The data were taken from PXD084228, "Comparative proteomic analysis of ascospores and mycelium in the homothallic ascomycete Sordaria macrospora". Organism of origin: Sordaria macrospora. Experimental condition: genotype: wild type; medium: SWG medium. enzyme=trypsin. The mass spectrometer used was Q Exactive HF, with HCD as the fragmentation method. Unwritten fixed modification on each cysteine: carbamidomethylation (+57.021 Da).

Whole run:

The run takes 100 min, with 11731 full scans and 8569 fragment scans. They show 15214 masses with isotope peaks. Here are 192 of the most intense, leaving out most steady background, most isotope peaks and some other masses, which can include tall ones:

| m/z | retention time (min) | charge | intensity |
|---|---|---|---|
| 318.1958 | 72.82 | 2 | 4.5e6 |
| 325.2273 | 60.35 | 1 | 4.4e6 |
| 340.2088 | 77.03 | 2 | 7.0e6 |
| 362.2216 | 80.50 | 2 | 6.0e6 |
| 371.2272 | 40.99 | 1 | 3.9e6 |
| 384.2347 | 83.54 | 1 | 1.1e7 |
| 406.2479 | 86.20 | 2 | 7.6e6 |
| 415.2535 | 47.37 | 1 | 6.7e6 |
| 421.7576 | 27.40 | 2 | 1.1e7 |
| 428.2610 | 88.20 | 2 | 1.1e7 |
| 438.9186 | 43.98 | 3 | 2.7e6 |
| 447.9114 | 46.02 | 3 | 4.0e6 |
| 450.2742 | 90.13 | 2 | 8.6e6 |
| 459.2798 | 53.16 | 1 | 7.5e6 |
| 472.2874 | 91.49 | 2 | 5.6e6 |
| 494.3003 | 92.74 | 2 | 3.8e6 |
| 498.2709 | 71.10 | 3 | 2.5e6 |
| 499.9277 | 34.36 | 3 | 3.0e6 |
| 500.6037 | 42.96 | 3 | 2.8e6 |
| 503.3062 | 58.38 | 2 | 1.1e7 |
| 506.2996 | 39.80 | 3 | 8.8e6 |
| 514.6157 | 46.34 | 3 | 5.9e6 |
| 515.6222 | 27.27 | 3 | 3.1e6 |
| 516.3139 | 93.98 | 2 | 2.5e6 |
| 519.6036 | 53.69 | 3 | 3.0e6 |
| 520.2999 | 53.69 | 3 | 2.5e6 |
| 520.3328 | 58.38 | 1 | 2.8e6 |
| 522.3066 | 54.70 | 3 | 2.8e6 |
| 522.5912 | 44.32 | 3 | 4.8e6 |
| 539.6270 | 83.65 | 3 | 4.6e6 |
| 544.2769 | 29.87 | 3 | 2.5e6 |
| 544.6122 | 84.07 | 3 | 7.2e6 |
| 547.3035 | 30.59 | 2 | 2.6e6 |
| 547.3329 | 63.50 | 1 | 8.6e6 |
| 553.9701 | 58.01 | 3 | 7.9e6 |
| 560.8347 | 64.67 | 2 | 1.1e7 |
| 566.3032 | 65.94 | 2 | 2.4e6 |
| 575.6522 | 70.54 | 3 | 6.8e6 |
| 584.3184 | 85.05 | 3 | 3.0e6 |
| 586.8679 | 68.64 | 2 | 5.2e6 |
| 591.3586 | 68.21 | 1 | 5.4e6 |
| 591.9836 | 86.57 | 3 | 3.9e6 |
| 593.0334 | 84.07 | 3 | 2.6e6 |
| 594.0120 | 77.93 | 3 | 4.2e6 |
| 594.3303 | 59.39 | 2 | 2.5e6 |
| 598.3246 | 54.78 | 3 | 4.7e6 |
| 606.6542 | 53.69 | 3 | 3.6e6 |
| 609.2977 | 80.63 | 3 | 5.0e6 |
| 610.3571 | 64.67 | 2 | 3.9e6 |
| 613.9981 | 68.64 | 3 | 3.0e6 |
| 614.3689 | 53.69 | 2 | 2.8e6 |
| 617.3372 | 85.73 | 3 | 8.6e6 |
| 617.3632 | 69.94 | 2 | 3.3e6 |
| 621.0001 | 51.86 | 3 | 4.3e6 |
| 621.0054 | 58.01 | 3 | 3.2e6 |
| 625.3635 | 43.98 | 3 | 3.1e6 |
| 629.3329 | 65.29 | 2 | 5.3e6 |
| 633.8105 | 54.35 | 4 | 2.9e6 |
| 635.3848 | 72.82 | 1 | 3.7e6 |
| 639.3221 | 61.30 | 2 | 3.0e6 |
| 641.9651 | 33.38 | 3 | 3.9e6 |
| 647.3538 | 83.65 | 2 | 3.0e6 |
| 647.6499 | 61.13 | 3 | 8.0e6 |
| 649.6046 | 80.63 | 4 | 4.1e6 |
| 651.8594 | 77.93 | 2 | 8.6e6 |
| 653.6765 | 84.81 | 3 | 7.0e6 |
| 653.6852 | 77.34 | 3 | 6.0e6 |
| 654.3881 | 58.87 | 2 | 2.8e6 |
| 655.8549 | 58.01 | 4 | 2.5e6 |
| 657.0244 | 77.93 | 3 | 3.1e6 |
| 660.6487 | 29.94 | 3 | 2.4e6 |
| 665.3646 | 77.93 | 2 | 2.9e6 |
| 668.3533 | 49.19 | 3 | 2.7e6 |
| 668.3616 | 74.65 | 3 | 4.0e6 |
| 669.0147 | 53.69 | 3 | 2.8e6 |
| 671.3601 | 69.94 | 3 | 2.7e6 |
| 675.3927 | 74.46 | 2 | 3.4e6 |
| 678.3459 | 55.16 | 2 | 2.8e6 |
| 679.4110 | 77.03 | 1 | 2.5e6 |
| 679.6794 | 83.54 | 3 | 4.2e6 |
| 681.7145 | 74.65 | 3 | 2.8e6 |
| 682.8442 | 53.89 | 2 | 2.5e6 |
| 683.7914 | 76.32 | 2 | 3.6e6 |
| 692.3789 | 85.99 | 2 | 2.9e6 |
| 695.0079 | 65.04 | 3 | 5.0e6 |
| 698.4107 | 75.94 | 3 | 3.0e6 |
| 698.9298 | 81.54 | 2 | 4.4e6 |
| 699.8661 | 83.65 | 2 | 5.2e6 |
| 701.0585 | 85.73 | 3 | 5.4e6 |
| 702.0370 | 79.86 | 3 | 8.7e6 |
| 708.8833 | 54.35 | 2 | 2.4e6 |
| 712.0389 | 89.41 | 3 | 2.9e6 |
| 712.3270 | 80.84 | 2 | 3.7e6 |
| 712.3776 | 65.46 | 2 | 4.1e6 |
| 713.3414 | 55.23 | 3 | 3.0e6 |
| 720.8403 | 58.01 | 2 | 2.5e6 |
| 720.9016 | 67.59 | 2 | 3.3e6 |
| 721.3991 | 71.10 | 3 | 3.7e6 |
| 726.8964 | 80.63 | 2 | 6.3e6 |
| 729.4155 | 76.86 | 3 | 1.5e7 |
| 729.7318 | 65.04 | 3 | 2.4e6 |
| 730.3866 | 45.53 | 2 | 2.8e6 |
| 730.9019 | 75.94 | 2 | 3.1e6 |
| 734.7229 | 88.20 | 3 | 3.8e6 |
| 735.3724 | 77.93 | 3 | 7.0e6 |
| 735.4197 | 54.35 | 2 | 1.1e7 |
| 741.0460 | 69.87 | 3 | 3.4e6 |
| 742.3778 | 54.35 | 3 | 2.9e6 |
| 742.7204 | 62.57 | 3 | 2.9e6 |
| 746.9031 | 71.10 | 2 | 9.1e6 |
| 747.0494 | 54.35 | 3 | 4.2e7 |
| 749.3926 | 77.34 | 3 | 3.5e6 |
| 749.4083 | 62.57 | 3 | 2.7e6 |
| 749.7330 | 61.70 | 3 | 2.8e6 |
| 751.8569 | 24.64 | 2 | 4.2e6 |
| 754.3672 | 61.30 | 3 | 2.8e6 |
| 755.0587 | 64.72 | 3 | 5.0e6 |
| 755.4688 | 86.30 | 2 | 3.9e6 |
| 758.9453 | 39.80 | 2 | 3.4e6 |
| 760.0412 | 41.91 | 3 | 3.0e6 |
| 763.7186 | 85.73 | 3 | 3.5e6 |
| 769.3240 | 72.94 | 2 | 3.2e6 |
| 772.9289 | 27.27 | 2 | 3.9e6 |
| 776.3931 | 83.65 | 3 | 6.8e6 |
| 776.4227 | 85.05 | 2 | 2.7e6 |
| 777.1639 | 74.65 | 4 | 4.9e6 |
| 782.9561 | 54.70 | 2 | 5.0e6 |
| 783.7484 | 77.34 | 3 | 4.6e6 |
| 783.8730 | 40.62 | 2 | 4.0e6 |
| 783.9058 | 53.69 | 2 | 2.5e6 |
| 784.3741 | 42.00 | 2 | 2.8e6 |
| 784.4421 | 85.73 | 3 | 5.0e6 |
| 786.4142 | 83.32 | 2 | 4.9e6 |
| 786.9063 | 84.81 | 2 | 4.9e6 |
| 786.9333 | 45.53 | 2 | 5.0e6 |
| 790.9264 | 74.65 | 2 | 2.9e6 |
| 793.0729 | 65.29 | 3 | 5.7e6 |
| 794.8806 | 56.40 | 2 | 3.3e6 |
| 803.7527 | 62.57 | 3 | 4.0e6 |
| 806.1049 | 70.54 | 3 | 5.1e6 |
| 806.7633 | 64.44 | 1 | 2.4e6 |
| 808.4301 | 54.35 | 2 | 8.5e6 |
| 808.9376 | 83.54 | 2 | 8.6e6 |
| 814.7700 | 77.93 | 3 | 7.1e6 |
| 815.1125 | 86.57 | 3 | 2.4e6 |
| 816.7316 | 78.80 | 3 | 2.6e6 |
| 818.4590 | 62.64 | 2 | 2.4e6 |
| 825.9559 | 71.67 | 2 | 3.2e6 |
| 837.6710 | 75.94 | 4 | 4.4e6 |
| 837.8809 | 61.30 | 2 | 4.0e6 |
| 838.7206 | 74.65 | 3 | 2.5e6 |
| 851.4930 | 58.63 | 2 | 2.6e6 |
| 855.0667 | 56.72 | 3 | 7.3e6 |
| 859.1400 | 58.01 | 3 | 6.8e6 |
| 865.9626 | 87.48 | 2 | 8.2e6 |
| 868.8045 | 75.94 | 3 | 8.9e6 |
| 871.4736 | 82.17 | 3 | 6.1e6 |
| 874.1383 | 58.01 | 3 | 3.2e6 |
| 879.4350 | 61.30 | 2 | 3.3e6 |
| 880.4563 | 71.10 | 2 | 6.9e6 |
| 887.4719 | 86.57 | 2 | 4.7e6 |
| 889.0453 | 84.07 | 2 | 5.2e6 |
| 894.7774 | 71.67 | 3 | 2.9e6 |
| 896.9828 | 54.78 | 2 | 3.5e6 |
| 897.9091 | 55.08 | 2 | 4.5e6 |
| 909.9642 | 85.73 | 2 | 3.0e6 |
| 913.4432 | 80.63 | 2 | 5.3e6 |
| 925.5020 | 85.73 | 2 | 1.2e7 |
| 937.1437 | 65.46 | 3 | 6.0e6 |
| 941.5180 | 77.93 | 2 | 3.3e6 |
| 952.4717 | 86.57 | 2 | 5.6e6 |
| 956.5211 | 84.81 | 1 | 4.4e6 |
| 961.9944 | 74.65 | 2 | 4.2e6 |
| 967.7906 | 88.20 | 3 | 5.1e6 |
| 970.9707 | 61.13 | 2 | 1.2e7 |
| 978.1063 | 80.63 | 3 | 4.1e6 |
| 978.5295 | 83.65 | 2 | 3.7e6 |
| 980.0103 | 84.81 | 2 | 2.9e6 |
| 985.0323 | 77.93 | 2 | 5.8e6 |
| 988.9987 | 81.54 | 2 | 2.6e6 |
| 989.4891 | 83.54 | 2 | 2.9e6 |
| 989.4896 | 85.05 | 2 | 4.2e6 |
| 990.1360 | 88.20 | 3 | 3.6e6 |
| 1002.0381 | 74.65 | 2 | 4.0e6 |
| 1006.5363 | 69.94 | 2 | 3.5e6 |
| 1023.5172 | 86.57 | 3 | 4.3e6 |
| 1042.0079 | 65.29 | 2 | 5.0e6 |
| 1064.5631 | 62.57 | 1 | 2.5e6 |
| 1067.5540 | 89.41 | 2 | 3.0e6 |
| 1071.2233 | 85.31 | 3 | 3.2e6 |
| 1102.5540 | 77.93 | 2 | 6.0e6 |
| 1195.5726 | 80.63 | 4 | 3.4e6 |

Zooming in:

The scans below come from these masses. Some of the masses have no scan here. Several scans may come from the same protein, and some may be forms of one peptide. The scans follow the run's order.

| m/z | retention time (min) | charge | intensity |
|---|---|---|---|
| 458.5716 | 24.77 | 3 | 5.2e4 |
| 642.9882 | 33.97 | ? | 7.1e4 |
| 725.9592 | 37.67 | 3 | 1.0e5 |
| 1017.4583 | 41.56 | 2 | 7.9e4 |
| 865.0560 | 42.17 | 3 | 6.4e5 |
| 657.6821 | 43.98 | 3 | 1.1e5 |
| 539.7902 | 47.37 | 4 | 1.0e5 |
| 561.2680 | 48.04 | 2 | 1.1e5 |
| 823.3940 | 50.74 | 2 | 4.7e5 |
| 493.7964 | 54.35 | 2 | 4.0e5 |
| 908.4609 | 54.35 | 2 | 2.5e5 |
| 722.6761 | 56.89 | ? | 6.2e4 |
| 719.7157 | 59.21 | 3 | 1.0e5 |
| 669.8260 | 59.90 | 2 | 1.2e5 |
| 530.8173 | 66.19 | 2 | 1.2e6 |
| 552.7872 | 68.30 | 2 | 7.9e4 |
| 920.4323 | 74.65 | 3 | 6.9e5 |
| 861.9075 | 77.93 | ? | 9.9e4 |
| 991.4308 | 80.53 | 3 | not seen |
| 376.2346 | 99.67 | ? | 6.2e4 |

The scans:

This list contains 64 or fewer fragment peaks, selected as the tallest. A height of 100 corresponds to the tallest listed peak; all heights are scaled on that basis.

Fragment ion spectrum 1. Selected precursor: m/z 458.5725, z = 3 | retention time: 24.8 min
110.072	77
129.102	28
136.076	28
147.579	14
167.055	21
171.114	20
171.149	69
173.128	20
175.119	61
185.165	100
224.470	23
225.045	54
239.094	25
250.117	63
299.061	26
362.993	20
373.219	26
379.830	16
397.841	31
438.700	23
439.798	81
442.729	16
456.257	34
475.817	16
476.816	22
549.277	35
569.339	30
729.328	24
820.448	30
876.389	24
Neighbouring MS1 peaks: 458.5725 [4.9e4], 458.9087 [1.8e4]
What each peak is: none
Potential peptides: no peptide assigned

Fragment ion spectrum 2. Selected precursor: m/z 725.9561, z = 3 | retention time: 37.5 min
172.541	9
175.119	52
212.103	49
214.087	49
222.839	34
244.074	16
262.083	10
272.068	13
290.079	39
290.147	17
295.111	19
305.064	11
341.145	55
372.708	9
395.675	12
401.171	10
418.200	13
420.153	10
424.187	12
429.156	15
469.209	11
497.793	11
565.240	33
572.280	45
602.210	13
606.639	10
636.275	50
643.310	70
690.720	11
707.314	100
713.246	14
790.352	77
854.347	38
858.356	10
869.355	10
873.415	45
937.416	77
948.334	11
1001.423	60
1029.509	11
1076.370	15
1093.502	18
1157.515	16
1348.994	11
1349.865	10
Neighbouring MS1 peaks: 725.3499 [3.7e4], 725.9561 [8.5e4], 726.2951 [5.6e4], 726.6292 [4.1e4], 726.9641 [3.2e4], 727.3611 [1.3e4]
What each peak is:
175.119 y1+
290.147 y2+
418.200 y3+
565.240 y4+
636.275 y5+
707.314 y6+
854.347 y7+
1001.423 y8+
1157.515 y10+
290.079 b2+
948.334 b8+
1076.370 b10+
401.171 y3-NH3+
572.280 y5-CH4SO+
790.352 y7-CH4SO+
937.416 y8-CH4SO+
1093.502 y10-CH4SO+
272.068 b2-H2O+
713.246 b6-H2O+
262.083 a2+
341.145 internal-PNE
Potential peptides:
1) ECPNETCGAGVFM[Oxidation]AAM[Oxidation]QDR, probability 99%
Protein: Ubiquitin-like domain-containing protein (SMACR_06073, A0A8S8ZHF3)

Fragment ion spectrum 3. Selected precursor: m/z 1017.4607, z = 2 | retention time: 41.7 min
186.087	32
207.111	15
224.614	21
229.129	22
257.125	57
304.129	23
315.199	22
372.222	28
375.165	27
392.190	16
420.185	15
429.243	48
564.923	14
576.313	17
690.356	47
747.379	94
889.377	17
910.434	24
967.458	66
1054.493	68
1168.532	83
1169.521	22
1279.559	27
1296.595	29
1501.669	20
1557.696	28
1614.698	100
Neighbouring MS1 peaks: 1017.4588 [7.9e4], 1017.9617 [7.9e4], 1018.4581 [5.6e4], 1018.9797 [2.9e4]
What each peak is:
315.199 y3+
372.222 y4+
429.243 y5+
576.313 y6+
690.356 y8+
747.379 y9+
910.434 y10+
967.458 y11+
1054.493 y12+
1168.532 y13+
1296.595 y14+
1557.696 y17+
1614.698 y18+
186.087 b3+
257.125 b4+
420.185 b5+
1279.559 y14-NH3+
229.129 a4+
392.190 a5+
Potential peptides:
1) GGAAYGGGFQNSGYGGGFGGPAK, probability 99%
Protein: CCHC-type domain-containing protein (SMACR_05554, A0A8S8ZZ80)

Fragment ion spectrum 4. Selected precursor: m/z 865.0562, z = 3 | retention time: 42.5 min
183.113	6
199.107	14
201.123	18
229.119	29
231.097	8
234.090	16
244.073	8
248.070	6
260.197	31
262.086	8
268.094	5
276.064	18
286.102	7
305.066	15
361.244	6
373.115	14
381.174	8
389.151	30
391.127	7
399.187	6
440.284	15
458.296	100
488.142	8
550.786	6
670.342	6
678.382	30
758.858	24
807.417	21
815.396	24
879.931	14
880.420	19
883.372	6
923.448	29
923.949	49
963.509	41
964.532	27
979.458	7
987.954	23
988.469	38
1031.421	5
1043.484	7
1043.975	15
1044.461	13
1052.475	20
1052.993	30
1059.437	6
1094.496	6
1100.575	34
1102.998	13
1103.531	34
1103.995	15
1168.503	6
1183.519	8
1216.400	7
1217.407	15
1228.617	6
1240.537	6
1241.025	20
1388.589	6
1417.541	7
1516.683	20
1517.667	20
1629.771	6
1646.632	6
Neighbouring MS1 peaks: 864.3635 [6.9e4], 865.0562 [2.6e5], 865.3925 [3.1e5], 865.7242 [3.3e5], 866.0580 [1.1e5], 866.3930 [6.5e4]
What each peak is:
260.197 y2+
361.244 y3+
458.296 y4+
678.382 y6+
807.417 y7+
963.509 y9+
1100.575 y10+
550.786 y10++
1228.617 y11+
758.858 y13++
815.396 y14++
879.931 y15++
923.448 y16++
987.954 y17++
1052.475 y18++
1102.998 y19++
1240.537 y21++
229.119 b2+
389.151 b3+
440.284 y4-H2O+
670.342 y12-NH3++
979.458 y17-NH3++
1043.484 y18-H2O++
1043.975 y18-NH3++
1094.496 y19-NH3++
1059.437 b9-H2O+
201.123 a2+
199.107 internal-PT
231.097 internal-TE
234.090 internal-CT-CO
244.073 internal-CT-H2O
248.070 internal-DC-CO
262.086 internal-CT
276.064 internal-DC
373.115 internal-CTE-H2O
391.127 internal-CTE
923.949 y16++ iso1
Potential peptides:
1) IDCTEESELCQQHGVEGYPTLK, probability 99%
Protein: Protein disulfide-isomerase (SMACR_00384, A0A8S8ZR77)

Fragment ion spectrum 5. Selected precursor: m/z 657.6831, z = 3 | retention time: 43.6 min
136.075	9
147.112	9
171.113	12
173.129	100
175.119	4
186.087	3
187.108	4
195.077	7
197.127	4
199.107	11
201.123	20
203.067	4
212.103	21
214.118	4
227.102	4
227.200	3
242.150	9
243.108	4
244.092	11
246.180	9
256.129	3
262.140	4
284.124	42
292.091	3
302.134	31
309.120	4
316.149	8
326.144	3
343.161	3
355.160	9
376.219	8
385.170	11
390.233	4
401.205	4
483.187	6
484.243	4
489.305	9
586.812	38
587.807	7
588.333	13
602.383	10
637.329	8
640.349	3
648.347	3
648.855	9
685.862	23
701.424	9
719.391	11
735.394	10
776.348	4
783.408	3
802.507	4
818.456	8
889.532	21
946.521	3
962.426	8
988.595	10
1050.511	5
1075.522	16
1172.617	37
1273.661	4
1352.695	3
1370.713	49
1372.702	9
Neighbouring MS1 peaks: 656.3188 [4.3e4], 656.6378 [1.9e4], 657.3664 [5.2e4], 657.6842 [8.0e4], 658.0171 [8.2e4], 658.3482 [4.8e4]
What each peak is:
147.112 y1+
262.140 y2+
390.233 y3+
719.391 y6+
818.456 y7+
946.521 y8+
1172.617 y10+
586.812 y10++
1273.661 y11+
637.329 y11++
1370.713 y12+
685.862 y12++
735.394 y13++
201.123 b2+
316.149 b3+
187.108 y3-NH3++
1352.695 y12-H2O+
385.170 b4-H2O+
484.243 b5-H2O+
173.129 a2+
171.113 internal-PT-CO
197.127 internal-VP
199.107 internal-PT
203.067 internal-DS
227.102 internal-PE
284.124 internal-VDS-H2O
302.134 internal-VDS
355.160 internal-PEQ
401.205 internal-VDSV
Potential peptides:
1) TVDSVVPTPEQVSELKDK, probability 99%
Protein: UDP-N-acetylglucosamine diphosphorylase (SMACR_12608, A0A8S9A7S6)

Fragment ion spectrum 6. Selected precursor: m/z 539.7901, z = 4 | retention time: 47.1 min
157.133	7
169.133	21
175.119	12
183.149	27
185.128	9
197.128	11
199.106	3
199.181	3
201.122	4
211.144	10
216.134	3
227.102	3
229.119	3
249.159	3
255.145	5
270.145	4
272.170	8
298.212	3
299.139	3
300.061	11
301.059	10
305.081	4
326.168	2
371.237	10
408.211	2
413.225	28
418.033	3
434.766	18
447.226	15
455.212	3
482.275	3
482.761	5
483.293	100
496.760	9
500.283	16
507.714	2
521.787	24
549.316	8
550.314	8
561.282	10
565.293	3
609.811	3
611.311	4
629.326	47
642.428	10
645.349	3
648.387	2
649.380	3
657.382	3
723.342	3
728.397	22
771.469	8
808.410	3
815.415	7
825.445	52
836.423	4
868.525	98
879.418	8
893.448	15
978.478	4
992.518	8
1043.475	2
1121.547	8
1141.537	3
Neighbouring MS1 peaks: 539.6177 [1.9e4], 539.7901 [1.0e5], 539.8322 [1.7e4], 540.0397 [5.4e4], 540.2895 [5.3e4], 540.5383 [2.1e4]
What each peak is:
175.119 y1+
272.170 y2+
371.237 y3+
500.283 y4+
629.326 y5+
728.397 y6+
825.445 y7+
413.225 y7++
836.423 b8+
893.448 b9+
447.226 b9++
992.518 b10+
496.760 b10++
1121.547 b11+
561.282 b11++
609.811 b12++
255.145 y2-NH3+
482.275 y4-H2O+
611.311 y5-H2O+
808.410 y7-NH3+
227.102 b2-NH3+
216.134 a2+
326.168 internal-VEP
455.212 internal-PVEE
Potential peptides:
1) DKHAAELAGVEPLPVEEVPR, probability 99%
Protein: lysine--tRNA ligase (SMACR_01083, A0A8S8ZWU0)

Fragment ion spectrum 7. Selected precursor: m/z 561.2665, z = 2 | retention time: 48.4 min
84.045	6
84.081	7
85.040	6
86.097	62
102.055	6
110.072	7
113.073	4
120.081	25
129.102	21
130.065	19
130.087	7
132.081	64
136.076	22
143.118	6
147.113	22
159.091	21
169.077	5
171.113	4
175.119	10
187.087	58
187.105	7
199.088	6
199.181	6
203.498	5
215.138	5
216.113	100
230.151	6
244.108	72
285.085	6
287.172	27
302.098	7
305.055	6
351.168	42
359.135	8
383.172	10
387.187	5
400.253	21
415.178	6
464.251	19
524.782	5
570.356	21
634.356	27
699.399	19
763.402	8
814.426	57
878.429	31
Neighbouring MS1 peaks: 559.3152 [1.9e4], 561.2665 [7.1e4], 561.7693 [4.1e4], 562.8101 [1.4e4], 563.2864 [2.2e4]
What each peak is:
147.113 y1+
351.168 y3+
464.251 y4+
634.356 y6+
763.402 y7+
878.429 y8+
244.108 b2+
359.135 b3+
129.102 y1-H2O+
130.087 y1-NH3+
230.151 y2-CH4SO+
287.172 y3-CH4SO+
400.253 y4-CH4SO+
570.356 y6-CH4SO+
699.399 y7-CH4SO+
814.426 y8-CH4SO+
216.113 a2+
143.118 internal-GL-CO
171.113 internal-GL
302.098 internal-DEG
84.045 immonium E-H2O
84.081 immonium K-NH3
86.097 immonium L/I
102.055 immonium E
159.091 immonium W
Potential peptides:
1) GWDEGLLGM[Oxidation]K, probability 99%
Protein: peptidylprolyl isomerase (SMACR_04446, A0A8S8ZUN0)

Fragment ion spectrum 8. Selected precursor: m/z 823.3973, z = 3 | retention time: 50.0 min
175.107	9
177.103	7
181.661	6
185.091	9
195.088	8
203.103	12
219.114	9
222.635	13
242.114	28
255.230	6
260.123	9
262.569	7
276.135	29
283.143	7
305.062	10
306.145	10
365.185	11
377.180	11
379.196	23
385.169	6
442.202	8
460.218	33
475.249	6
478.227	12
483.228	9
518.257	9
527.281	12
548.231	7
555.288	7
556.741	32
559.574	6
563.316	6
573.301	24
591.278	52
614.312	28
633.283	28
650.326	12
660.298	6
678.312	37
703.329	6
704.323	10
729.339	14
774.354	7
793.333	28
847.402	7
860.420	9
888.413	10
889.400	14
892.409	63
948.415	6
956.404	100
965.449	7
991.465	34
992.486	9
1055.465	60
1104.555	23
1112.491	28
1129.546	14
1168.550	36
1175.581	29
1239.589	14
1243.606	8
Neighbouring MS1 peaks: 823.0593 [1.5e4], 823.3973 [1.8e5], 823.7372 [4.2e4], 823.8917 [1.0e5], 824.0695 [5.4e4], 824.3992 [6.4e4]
What each peak is:
518.257 y5+
633.283 y6+
704.323 y7+
889.400 y9+
1243.606 y13+
195.088 b2+
650.326 b6+
965.449 b9+
483.228 b9++
1112.491 b10+
556.741 b10++
260.123 b5-H2O++
948.415 b9-NH3+
548.231 b10-NH3++
Potential peptides:
1) GHLDNISNNM[Oxidation]LIGAINAAN[Deamidated]GEANK, probability 90%
Protein: Aconitate hydratase, mitochondrial (SMACR_03518, A0A8S9A201)

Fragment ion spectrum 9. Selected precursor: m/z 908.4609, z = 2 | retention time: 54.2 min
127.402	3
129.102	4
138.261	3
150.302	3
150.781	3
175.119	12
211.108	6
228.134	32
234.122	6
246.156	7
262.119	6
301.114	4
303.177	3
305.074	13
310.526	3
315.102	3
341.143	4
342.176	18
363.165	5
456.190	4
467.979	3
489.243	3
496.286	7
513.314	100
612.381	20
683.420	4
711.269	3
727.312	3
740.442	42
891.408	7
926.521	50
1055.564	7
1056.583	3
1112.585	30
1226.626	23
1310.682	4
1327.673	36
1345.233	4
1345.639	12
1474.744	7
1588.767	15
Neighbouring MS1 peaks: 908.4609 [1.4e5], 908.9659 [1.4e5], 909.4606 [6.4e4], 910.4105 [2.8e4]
What each peak is:
175.119 y1+
246.156 y2+
513.314 y5+
612.381 y6+
683.420 y7+
740.442 y8+
926.521 y9+
1055.564 y10+
1112.585 y11+
1226.626 y12+
1327.673 y13+
1474.744 y14+
228.134 b2+
342.176 b3+
489.243 b4+
496.286 y5-NH3+
211.108 b2-NH3+
234.122 internal-NF-CO
262.119 internal-NF
301.114 internal-NGE
363.165 internal-NFT
Potential peptides:
1) VQNFTNGEWGAVPAVAR, probability 99%
Protein: Aconitate hydratase, mitochondrial (SMACR_03518, A0A8S9A201)

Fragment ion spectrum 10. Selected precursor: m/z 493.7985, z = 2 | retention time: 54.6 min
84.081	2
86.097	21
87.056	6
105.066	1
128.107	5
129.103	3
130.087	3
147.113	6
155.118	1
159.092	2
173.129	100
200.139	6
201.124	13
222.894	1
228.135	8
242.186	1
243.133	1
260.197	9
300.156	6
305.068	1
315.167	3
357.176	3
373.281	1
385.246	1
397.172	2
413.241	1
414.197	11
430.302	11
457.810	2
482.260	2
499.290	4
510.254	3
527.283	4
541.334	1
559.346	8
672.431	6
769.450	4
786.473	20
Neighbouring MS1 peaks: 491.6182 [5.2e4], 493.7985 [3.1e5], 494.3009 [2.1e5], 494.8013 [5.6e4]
What each peak is:
147.113 y1+
260.197 y2+
373.281 y3+
430.302 y4+
559.346 y5+
672.431 y6+
786.473 y7+
201.124 b2+
315.167 b3+
129.103 y1-H2O+
130.087 y1-NH3+
242.186 y2-H2O+
541.334 y5-H2O+
769.450 y7-NH3+
173.129 a2+
200.139 internal-IN-CO
228.135 internal-IN
243.133 internal-LE
300.156 internal-LEG
357.176 internal-NLE
413.241 internal-LEGI
414.197 internal-NLEG
84.081 immonium K-NH3
86.097 immonium L/I
87.056 immonium N
Potential peptides:
1) SINLEGILK, probability 99%
Protein: Citrate synthase (SMACR_05990, A0A8S8ZT26)

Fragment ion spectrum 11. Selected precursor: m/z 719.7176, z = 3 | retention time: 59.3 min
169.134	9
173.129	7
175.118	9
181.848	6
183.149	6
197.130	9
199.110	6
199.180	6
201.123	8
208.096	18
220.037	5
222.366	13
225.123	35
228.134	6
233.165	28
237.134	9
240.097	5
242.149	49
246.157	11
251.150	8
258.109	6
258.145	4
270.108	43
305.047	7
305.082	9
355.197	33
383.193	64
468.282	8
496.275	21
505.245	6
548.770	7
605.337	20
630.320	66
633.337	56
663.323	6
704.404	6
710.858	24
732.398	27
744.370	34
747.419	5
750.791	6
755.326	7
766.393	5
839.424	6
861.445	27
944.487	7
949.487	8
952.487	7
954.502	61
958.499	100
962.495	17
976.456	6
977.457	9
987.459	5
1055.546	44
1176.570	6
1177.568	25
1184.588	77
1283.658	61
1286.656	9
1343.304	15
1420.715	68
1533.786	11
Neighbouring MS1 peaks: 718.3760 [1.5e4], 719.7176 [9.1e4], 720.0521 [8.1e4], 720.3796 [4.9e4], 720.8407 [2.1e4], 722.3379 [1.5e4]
What each peak is:
175.118 y1+
246.157 y2+
630.320 y6+
954.502 y9+
1055.546 y10+
1184.588 y11+
1283.658 y12+
1420.715 y13+
710.858 y13++
1533.786 y14+
958.499 y18++
242.149 b2+
949.487 y18-H2O++
225.123 b2-NH3+
228.134 internal-LN
237.134 internal-HV
240.097 internal-GEA-H2O
251.150 internal-IH
258.109 internal-GEA
270.108 internal-PGD
383.193 internal-PGDI
496.275 internal-PGDII
633.337 internal-PGDIIH
Potential peptides:
1) LQPGDIIHVETPLNPTGEAR, probability 99%
Protein: Uncharacterized protein (SMACR_00458, A0A8S8ZR84)

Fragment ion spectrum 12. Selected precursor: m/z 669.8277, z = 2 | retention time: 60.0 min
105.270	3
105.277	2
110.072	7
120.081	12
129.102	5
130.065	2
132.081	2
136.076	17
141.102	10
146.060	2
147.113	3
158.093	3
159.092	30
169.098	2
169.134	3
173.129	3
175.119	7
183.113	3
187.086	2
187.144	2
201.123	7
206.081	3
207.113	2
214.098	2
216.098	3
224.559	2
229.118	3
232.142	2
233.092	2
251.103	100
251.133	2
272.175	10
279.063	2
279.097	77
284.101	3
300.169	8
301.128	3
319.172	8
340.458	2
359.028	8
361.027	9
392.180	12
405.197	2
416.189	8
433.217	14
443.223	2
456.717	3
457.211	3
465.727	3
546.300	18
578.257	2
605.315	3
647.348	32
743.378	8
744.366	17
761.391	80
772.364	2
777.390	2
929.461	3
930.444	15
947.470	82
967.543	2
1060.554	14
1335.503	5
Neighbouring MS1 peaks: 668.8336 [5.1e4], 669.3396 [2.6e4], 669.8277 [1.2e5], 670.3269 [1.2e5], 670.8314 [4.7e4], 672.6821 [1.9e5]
What each peak is:
175.119 y1+
232.142 y2+
319.172 y3+
433.217 y4+
546.300 y5+
647.348 y6+
761.391 y7+
947.470 y8+
1060.554 y9+
279.097 b2+
392.180 b3+
578.257 b4+
158.093 y1-NH3+
416.189 y4-NH3+
743.378 y7-H2O+
744.366 y7-NH3+
929.461 y8-H2O+
930.444 y8-NH3+
465.727 y8-NH3++
251.103 a2+
216.098 internal-NT
272.175 internal-LW-CO
300.169 internal-LW
301.128 internal-WN
443.223 internal-NTLN
136.076 immonium Y
159.092 immonium W
Potential peptides:
1) DYLWNTLNSGR, probability 99%
Protein: Citrate synthase (SMACR_05990, A0A8S8ZT26)

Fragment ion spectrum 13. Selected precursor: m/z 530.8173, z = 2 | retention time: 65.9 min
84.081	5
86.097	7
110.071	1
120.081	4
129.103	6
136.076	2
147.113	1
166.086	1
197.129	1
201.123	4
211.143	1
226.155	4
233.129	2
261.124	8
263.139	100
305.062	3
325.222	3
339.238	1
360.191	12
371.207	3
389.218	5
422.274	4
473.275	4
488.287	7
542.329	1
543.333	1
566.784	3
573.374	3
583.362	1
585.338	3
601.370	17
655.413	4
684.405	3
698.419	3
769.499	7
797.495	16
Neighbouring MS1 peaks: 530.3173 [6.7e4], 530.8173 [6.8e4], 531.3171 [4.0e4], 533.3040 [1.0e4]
What each peak is: none
Potential peptides: none found

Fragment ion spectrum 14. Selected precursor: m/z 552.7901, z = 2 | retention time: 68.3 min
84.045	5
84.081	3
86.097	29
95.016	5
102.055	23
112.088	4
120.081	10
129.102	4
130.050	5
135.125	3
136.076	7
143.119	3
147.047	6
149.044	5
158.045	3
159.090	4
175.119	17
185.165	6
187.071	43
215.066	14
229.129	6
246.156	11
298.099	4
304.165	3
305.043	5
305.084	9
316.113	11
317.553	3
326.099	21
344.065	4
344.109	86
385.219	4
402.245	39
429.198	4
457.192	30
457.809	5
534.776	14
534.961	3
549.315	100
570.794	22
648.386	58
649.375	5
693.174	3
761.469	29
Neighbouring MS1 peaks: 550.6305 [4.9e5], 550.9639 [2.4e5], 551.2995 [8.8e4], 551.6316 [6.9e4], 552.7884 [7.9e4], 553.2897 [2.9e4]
What each peak is:
175.119 y1+
246.156 y2+
402.245 y4+
549.315 y5+
648.386 y6+
761.469 y7+
158.045 b1+
215.066 b2+
344.109 b3+
457.192 b4+
229.129 y2-NH3+
385.219 y4-NH3+
326.099 b3-H2O+
130.050 a1+
187.071 a2+
316.113 a3+
429.198 a4+
304.165 internal-VFG
84.045 immonium E-H2O
86.097 immonium L/I
102.055 immonium E
112.088 immonium R-NH3
120.081 immonium F
Potential peptides:
1) [Formyl]-EGELVFGVAR, probability 90%
Protein: 40S ribosomal protein S14 (SMACR_02109, A0A8S8ZK84)

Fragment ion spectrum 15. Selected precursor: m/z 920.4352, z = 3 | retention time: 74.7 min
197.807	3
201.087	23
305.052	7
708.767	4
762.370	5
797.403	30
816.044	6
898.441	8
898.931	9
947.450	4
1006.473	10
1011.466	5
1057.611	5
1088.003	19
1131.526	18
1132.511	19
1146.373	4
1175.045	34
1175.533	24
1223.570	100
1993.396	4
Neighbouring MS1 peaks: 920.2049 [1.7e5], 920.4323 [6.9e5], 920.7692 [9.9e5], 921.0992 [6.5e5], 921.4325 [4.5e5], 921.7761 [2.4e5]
What each peak is:
797.403 y13++
898.441 y15++
1006.473 y17++
1088.003 y18++
1131.526 y19++
1175.045 y20++
1223.570 y21++
816.044 y21+++
201.087 b2+
947.450 y16-NH3++
Potential peptides:
1) EAIPSSYTDSDVRDYLWNTLNSGR, probability 90%
Protein: Citrate synthase (SMACR_05990, A0A8S8ZT26)

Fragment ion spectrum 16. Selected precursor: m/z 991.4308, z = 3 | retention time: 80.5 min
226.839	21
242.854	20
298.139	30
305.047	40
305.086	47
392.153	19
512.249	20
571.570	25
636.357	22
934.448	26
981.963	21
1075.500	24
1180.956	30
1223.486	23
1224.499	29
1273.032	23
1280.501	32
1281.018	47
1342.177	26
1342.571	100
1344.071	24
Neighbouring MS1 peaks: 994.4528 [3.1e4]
What each peak is: none
Potential peptides: not identified

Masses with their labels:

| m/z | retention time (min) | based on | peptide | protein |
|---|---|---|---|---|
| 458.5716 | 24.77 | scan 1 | not assigned | - |
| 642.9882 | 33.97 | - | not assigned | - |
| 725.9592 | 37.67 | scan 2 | ECPNETCGAGVFM[Oxidation]AAM[Oxidation]QDR | Ubiquitin-like domain-containing protein (A0A8S8ZHF3) |
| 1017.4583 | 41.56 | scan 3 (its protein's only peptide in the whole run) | GGAAYGGGFQNSGYGGGFGGPAK | CCHC-type domain-containing protein (A0A8S8ZZ80) (rests on one peptide) |
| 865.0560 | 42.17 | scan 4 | IDCTEESELCQQHGVEGYPTLK | Protein disulfide-isomerase (A0A8S8ZR77) |
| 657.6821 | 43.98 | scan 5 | TVDSVVPTPEQVSELKDK | UDP-N-acetylglucosamine diphosphorylase (A0A8S9A7S6) |
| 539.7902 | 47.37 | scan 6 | DKHAAELAGVEPLPVEEVPR | lysine--tRNA ligase (A0A8S8ZWU0) |
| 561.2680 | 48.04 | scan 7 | GWDEGLLGM[Oxidation]K | peptidylprolyl isomerase (A0A8S8ZUN0) |
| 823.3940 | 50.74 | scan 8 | GHLDNISNNM[Oxidation]LIGAINAAN[Deamidated]GEANK | Aconitate hydratase, mitochondrial (A0A8S9A201) |
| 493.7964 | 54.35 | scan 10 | SINLEGILK | Citrate synthase (A0A8S8ZT26) |
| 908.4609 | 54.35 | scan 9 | VQNFTNGEWGAVPAVAR | Aconitate hydratase, mitochondrial (A0A8S9A201) |
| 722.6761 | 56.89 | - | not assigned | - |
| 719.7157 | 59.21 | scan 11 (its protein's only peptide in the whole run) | LQPGDIIHVETPLNPTGEAR | Uncharacterized protein (A0A8S8ZR84) (rests on one peptide) |
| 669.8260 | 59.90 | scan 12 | DYLWNTLNSGR | Citrate synthase (A0A8S8ZT26) |
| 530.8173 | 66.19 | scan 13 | not assigned | - |
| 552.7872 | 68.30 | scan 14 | [Formyl]-EGELVFGVAR | 40S ribosomal protein S14 (A0A8S8ZK84) |
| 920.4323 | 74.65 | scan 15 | EAIPSSYTDSDVRDYLWNTLNSGR | Citrate synthase (A0A8S8ZT26) |
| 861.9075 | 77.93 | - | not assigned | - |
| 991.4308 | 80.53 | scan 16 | not assigned | - |
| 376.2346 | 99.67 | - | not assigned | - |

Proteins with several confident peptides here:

- Scans 8 and 9: 2 peptides of Aconitate hydratase, mitochondrial (SMACR_03518, A0A8S9A201). These scans cover residues 575-615 of its 747 residues.
- Scans 10, 12 and 15: 3 peptides of Citrate synthase (SMACR_05990, A0A8S8ZT26). These scans cover residues 321-344 and 457-465 of its 470 residues.